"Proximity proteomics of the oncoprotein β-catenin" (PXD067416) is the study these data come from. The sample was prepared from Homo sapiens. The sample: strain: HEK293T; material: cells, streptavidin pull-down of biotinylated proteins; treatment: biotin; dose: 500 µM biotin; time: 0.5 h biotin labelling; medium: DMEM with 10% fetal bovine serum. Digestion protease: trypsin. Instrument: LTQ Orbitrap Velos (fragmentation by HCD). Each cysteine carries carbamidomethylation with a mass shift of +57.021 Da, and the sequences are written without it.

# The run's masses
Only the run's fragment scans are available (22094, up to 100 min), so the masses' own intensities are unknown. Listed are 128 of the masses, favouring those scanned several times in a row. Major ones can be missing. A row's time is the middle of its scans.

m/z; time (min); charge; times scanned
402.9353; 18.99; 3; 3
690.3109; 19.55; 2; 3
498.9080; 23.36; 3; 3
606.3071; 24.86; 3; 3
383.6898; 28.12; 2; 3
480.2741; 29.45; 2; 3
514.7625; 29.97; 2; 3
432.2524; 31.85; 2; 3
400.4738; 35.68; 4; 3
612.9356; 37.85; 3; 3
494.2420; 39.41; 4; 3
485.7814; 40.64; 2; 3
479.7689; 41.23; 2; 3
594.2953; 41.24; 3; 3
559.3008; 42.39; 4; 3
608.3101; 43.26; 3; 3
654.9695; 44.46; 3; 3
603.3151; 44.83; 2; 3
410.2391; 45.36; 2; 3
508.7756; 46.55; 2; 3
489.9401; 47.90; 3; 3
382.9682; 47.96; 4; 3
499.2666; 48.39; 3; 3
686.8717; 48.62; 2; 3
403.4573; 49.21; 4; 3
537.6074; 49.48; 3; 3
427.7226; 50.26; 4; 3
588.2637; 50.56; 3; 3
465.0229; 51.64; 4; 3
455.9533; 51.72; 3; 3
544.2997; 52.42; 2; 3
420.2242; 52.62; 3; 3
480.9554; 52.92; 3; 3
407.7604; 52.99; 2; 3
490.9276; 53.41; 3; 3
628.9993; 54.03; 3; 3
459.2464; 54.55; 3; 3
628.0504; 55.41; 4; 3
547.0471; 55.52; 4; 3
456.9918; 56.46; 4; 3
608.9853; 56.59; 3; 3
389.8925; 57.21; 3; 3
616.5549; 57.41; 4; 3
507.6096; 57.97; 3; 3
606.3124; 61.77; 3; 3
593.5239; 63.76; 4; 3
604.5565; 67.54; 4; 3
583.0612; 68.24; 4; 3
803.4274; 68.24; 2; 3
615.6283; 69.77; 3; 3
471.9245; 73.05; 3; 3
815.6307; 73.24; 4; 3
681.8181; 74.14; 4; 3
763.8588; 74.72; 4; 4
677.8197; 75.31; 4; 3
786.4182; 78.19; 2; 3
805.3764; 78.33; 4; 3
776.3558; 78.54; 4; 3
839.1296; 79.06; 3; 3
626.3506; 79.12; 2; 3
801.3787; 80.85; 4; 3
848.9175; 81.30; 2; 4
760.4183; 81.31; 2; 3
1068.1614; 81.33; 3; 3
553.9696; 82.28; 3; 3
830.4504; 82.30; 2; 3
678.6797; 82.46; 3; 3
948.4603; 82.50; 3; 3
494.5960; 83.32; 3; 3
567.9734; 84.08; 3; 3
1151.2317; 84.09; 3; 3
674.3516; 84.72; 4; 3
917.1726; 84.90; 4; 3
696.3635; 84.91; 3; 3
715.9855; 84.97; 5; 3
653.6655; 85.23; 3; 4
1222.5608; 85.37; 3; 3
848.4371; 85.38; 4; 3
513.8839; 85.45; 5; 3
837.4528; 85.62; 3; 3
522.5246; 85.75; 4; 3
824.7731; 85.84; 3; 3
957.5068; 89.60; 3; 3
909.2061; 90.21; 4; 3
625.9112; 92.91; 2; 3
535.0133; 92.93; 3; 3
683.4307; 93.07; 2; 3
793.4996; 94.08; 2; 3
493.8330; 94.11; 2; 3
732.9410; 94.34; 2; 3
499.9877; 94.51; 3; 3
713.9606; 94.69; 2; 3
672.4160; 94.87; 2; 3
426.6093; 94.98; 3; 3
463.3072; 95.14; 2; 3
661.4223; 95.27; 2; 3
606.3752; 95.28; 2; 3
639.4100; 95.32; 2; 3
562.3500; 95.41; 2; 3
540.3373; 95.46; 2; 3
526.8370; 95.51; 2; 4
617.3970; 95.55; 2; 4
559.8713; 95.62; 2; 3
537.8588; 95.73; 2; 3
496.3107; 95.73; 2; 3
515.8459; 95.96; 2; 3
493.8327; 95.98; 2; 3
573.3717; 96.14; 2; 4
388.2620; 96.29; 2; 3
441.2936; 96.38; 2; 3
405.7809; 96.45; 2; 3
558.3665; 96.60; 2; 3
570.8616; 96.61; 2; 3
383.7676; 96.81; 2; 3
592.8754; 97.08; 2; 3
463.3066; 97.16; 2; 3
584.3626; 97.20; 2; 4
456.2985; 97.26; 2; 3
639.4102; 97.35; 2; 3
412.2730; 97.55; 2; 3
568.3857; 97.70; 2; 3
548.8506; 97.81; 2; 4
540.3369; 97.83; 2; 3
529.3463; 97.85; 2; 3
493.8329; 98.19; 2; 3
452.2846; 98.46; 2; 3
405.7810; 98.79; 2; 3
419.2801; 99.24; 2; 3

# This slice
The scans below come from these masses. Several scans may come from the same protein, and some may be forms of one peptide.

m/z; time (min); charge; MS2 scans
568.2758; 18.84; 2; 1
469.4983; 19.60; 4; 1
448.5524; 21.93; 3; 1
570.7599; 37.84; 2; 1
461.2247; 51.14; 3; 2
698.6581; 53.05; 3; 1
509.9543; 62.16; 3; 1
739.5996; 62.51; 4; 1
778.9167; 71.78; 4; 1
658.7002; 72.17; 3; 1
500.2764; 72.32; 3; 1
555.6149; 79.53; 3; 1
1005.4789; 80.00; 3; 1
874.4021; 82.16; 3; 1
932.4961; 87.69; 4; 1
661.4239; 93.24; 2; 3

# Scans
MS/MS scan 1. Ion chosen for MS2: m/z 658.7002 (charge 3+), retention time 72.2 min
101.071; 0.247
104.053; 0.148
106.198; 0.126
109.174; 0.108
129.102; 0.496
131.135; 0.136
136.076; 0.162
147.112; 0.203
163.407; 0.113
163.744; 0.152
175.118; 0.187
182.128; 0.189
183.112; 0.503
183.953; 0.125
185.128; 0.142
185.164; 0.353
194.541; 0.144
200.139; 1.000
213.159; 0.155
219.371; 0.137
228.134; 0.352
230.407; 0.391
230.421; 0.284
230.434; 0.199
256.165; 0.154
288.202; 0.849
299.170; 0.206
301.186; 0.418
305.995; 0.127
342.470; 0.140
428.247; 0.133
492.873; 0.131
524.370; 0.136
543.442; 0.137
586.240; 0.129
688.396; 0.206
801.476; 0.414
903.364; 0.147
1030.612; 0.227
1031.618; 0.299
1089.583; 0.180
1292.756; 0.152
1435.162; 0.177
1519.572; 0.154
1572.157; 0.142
Ions assigned: a1 = 101.07, y1 = 175.12, a2 = 200.14, b2 = 228.13, y2 = 288.20, b4 = 428.25, y6 = 688.40, y7 = 801.48, y9 = 1030.61
Candidates:
1. QVLSGSGESVTKLTLADLR (prob. 90%)

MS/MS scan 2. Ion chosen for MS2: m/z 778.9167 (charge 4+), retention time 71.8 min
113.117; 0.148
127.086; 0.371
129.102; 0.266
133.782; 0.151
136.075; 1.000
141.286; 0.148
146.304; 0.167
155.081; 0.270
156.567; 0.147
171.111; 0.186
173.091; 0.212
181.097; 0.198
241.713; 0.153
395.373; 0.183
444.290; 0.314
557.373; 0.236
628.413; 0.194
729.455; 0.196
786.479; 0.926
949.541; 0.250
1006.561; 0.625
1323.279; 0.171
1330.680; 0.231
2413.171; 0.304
Ions assigned: Y immonium = 136.08, internal AT-18 = 155.08, b2 = 171.11, internal AT = 173.09, y4 = 444.29, y5 = 557.37, y6 = 628.41, y7 = 729.46, y8 = 786.48, y9 = 949.54, y10 = 1006.56
Candidates:
1. VAPSGGKVTVLTHCNTGALATAGYGTALGVIR (prob. 90%)

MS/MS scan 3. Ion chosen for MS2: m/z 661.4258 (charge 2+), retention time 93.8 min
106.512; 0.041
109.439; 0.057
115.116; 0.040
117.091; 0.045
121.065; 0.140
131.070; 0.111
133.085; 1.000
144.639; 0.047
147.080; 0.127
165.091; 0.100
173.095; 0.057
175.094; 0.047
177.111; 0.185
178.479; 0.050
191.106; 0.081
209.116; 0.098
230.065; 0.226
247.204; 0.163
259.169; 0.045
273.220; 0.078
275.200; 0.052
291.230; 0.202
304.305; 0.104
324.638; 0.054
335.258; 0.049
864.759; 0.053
Ions assigned: no assignments
Candidates: unassigned

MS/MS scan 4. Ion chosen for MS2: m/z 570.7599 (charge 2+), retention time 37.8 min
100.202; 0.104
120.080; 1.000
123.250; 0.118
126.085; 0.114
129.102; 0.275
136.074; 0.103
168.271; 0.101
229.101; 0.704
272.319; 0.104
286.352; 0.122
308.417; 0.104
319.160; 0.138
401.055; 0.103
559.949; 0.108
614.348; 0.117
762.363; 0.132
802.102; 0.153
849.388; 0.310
Ions assigned: F immonium = 120.08, y1-18 = 129.10, y3 = 319.16, y8 = 762.36, y9 = 849.39
Candidates:
1. GSFSDTGLGDGK (prob. 90%)

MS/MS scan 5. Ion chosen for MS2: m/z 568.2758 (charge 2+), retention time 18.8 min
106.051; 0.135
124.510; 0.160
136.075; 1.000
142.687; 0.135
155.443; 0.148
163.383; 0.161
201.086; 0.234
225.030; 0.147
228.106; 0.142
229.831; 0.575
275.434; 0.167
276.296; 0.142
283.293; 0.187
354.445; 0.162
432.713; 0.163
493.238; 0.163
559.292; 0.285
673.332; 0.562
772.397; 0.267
Ions assigned: Y immonium = 136.08, b2 = 201.09, y5 = 559.29, y6 = 673.33, y7 = 772.40
Candidates:
1. EAYVNANQAR (prob. 90%)

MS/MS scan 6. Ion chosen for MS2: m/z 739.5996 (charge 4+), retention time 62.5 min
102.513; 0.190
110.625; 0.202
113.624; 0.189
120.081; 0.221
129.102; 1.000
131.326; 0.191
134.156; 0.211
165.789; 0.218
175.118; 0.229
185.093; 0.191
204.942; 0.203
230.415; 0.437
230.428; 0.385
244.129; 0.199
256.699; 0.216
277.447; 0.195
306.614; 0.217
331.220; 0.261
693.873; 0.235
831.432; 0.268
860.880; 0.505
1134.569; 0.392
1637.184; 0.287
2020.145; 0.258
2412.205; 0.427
Ions assigned: F immonium = 120.08, y1 = 175.12, y2 = 331.22, y15^2+ = 860.88, b11 = 1134.57
Candidates:
1. KFLVTSATNGDVPCSDTTGIQEDADRR picked at isotope +2 (prob. 50%)
2. KFLVTSATN(deam)GDVPCSDTTGIQEDADRR picked at isotope +1 (prob. 10%)
3. none of these (prob. 40%)
The 1 Da shift has two readings: isotope or deamidation.

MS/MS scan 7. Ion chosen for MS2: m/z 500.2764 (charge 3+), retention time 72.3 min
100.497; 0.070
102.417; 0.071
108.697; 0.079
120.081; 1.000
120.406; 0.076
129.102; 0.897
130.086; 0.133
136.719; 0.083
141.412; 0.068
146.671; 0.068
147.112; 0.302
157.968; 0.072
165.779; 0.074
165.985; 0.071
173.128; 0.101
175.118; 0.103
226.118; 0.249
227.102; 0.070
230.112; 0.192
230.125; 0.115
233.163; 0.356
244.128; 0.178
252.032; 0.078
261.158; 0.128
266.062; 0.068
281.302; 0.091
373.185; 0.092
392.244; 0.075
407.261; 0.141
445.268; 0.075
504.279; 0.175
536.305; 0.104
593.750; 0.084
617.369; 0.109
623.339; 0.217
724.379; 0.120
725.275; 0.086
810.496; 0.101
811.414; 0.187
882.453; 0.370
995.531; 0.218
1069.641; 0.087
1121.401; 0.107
Ions assigned: F immonium = 120.08, y1-18 = 129.10, y1-17 = 130.09, y1 = 147.11, a2 = 233.16, b4-17^2+ = 244.13, b2 = 261.16, y3 = 407.26, b4 = 504.28, y4 = 536.31, y5 = 623.34, y6 = 724.38, y7 = 811.41, y8 = 882.45, y9 = 995.53
Candidates:
1. LFDKIASTSEFLK (prob. 99%)

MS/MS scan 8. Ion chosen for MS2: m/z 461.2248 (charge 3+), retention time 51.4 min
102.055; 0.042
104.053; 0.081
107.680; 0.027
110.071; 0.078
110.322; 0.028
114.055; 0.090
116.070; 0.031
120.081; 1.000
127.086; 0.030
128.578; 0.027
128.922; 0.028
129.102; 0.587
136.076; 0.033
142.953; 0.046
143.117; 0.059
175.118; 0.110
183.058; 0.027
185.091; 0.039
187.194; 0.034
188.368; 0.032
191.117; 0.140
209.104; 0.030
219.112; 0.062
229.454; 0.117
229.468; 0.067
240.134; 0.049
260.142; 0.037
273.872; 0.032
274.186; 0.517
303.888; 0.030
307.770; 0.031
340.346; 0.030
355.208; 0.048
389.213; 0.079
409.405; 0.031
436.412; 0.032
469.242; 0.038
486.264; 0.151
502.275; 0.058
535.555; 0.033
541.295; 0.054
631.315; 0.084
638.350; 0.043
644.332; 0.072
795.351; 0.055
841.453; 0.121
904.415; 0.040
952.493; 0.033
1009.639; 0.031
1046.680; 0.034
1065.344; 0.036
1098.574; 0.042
Ions assigned: E immonium = 102.06, M immonium = 104.05, F immonium = 120.08, y1 = 175.12, a2 = 191.12, b2 = 219.11, internal MK = 260.14, y2 = 274.19, y3 = 389.21, y4-17 = 469.24, y4 = 486.26, y6 = 644.33, b7 = 795.35, y8 = 904.42
Candidates:
1. FAMKEMGTPDVR (prob. 99%)

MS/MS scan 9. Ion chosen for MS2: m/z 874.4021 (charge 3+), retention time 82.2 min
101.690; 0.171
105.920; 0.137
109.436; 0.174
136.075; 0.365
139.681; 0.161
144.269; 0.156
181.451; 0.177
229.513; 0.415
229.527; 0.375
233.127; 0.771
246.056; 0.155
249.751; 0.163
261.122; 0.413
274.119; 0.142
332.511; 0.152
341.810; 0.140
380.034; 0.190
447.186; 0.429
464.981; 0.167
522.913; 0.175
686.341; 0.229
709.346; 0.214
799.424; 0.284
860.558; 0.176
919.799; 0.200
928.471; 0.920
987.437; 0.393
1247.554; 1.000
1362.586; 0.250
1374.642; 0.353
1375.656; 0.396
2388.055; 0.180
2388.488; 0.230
Ions assigned: Y immonium = 136.08, internal PY-28 = 233.13, internal PY = 261.12, internal PYAD = 447.19, b6 = 686.34, y5 = 709.35, b7 = 799.42, b8 = 928.47, y7 = 987.44, y9 = 1247.55, y10 = 1362.59, b12 = 1374.64, b12 13C = 1375.66
Candidates:
1. DVRDTVLEPYADPYYDYEIER (prob. 90%)

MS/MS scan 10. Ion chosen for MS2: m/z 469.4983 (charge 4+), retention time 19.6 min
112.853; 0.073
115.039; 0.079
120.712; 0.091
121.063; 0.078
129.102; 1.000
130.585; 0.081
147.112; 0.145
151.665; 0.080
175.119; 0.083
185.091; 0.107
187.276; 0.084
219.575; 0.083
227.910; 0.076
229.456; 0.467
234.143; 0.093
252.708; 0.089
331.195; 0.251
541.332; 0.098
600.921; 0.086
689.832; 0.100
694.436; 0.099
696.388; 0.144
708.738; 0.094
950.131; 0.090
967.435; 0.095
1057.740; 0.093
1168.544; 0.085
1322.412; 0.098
Ions assigned: no assignments
Candidates: unidentified

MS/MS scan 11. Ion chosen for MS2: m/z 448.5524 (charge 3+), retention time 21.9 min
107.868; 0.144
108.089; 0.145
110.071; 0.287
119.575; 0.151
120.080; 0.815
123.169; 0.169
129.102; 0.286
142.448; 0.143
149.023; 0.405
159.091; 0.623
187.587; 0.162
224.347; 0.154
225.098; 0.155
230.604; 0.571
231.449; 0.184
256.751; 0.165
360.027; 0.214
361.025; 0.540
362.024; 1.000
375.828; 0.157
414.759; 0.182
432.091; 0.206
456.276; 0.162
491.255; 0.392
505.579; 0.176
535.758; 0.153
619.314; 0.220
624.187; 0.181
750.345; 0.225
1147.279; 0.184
Ions assigned: H immonium = 110.07, W immonium = 159.09, b2 = 225.10, y4 = 491.26, y5 = 619.31
Candidates:
1. HSNLSWQSQTR (prob. 90%)

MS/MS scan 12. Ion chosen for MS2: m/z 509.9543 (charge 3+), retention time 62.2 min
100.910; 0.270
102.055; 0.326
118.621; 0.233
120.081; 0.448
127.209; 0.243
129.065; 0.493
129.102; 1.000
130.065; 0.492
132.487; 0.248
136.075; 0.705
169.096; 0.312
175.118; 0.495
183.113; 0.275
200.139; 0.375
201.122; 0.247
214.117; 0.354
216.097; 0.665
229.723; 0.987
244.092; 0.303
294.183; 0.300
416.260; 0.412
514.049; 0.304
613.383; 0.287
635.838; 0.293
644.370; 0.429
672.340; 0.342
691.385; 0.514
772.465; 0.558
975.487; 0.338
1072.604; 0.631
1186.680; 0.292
Ions assigned: E immonium = 102.06, y1 = 175.12, b2 = 214.12, y4 = 416.26, y6 = 644.37, y7 = 772.47, y10 = 1072.60
Candidates:
1. VNELNSVKEVALGR (prob. 90%)

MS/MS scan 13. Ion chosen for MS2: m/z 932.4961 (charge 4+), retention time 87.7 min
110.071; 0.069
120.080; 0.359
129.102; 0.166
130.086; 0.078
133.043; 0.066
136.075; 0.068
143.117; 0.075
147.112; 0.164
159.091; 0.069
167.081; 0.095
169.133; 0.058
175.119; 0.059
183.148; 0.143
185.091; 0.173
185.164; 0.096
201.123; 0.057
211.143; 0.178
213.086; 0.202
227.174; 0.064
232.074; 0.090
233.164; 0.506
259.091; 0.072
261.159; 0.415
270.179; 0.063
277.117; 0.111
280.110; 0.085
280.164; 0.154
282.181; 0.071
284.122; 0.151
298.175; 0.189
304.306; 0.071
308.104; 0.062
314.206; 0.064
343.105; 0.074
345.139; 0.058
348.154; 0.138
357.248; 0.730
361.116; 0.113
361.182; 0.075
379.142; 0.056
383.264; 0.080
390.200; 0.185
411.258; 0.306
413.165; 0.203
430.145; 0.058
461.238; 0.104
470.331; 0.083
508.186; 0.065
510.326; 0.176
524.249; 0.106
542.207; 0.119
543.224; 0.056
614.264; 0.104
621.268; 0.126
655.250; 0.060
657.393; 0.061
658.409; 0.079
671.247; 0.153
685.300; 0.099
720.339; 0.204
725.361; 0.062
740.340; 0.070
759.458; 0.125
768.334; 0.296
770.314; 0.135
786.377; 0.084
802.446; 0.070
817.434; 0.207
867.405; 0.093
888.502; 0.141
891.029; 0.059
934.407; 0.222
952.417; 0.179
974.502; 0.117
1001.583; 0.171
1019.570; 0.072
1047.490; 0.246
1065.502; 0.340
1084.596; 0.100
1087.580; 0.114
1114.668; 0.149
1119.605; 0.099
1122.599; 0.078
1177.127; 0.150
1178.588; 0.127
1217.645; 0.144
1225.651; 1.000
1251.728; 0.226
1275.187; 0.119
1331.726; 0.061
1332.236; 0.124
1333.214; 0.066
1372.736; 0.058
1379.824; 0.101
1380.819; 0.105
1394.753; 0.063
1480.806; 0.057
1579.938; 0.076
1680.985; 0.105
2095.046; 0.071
Ions assigned: H immonium = 110.07, F immonium = 120.08, y1-18 = 129.10, y1-17 = 130.09, C(cam) immonium = 133.04, y1 = 147.11, internal PS-18 = 167.08, internal LP-28 = 183.15, internal PS = 185.09, internal SI = 201.12, internal LP = 211.14, internal PD = 213.09, internal IL = 227.17, internal AC = 232.07, a2 = 233.16, internal EE = 259.09, b2 = 261.16, internal FE = 277.12, internal CF-28 = 280.11, internal PSI-18 = 280.16, internal PDA = 284.12, internal PSI = 298.18, internal CF = 308.10, internal SIL = 314.21, internal EAC-18 = 343.11, internal FEA = 348.15, y3 = 357.25, internal EAC = 361.12, internal ACF = 379.14, b3 = 390.20, internal PSIL = 411.26, internal PDAE = 413.17, b4 = 461.24, y4 = 470.33, internal FEAC = 508.19, internal PSILV = 510.33, internal PDAEE = 542.21, b5 = 621.27, y6 = 658.41, internal PDAEEE = 671.25, a6 = 740.34, y7 = 759.46, b6 = 768.33, y22^3+ = 817.43, y8 = 888.50, b8-18 = 934.41, b8 = 952.42, y9 = 1001.58, y18^2+ = 1019.57, b9-18 = 1047.49, b9 = 1065.50, y10 = 1114.67, y20^2+ = 1119.61, y21^2+ = 1177.13, b10 = 1178.59, y22^2+ = 1225.65, y11 = 1251.73, y23^2+ = 1275.19, y24^2+ = 1331.73, y24^2+ 13C = 1332.24, y12 = 1379.82, y12 13C = 1380.82, y14 = 1579.94, y15 = 1680.99
Candidates:
1. IFEACFPSILVPDAEEEVTSLKHLLETSTLPIK (prob. 99%)

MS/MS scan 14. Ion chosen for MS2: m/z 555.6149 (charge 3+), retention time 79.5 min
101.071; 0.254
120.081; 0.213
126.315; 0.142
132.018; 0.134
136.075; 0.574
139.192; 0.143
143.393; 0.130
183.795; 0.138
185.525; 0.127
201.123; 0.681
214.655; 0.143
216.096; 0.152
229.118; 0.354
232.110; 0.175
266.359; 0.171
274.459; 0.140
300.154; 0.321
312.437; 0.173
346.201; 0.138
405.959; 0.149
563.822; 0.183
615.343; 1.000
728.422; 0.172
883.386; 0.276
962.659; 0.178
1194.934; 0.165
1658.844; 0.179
Ions assigned: Q immonium = 101.07, Y immonium = 136.08, a2 = 201.12, internal SQ = 216.10, b2 = 229.12, b3 = 300.15, y5 = 615.34, y6 = 728.42
Candidates:
1. DLAYCVSQLPLTER (prob. 90%)

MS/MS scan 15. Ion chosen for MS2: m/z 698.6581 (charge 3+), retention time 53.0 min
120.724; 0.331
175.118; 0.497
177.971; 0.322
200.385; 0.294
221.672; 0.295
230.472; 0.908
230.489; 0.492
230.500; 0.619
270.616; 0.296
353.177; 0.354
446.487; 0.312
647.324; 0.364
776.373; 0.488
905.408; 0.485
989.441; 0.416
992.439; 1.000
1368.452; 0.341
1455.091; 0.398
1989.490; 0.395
Ions assigned: y1 = 175.12, y5 = 647.32, y6 = 776.37, y7 = 905.41, b9 = 989.44, y8 = 992.44
Candidates:
1. SDLKQTSDNLSEECQLAR (prob. 90%)

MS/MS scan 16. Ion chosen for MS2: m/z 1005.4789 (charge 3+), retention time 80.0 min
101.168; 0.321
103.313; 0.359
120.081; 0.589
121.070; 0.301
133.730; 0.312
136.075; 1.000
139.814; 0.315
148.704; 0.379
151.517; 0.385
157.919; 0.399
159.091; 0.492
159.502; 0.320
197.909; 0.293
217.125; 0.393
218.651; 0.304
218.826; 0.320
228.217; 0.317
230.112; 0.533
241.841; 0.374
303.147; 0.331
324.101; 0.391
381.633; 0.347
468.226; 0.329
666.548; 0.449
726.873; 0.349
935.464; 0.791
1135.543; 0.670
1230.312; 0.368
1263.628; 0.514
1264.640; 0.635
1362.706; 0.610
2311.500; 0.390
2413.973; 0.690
Ions assigned: F immonium = 120.08, Y immonium = 136.08, W immonium = 159.09, b2 = 230.11, y8 = 935.46, y10 = 1135.54, y11 = 1263.63, y11 13C = 1264.64, y12 = 1362.71
Candidates:
1. QTFYCVPVPGESTWVKEAYVNANQAR (prob. 60%)
2. none of these (prob. 40%)

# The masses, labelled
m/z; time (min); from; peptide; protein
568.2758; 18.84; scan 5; EAYVNANQAR; MCMBP
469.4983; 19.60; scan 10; unassigned; -
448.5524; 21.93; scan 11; HSNLSWQSQTR; KIDINS220
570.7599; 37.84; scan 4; GSFSDTGLGDGK; THRAP3
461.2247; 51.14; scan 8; FAMKEMGTPDVR; RPL31
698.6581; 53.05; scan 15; SDLKQTSDNLSEECQLAR; AFTPH
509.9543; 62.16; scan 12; VNELNSVKEVALGR; AFTPH
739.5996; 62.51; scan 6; KFLVTSATNGDVPCSDTTGIQEDADRR picked at isotope +2 (uncertain); KIDINS220, if the peptide is right
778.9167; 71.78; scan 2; VAPSGGKVTVLTHCNTGALATAGYGTALGVIR; MRI1
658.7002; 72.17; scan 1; QVLSGSGESVTKLTLADLR; TTF2
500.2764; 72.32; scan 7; LFDKIASTSEFLK; PIK3C2A
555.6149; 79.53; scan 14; DLAYCVSQLPLTER; NCAPD2
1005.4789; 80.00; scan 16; QTFYCVPVPGESTWVKEAYVNANQAR (uncertain); MCMBP, if the peptide is right
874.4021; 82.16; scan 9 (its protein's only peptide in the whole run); DVRDTVLEPYADPYYDYEIER; ZC3H18 (rests on one peptide)
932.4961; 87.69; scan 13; IFEACFPSILVPDAEEEVTSLKHLLETSTLPIK; AFTPH
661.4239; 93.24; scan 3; likely an ethoxylated polymer, in a series with steps of C2H4O; -

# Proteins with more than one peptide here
- Scans 12, 13 and 15: 3 peptides of Aftiphilin (AFTPH, Q6ULP2). These scans cover residues 270-283, 498-515 and 655-687 of its 936 residues.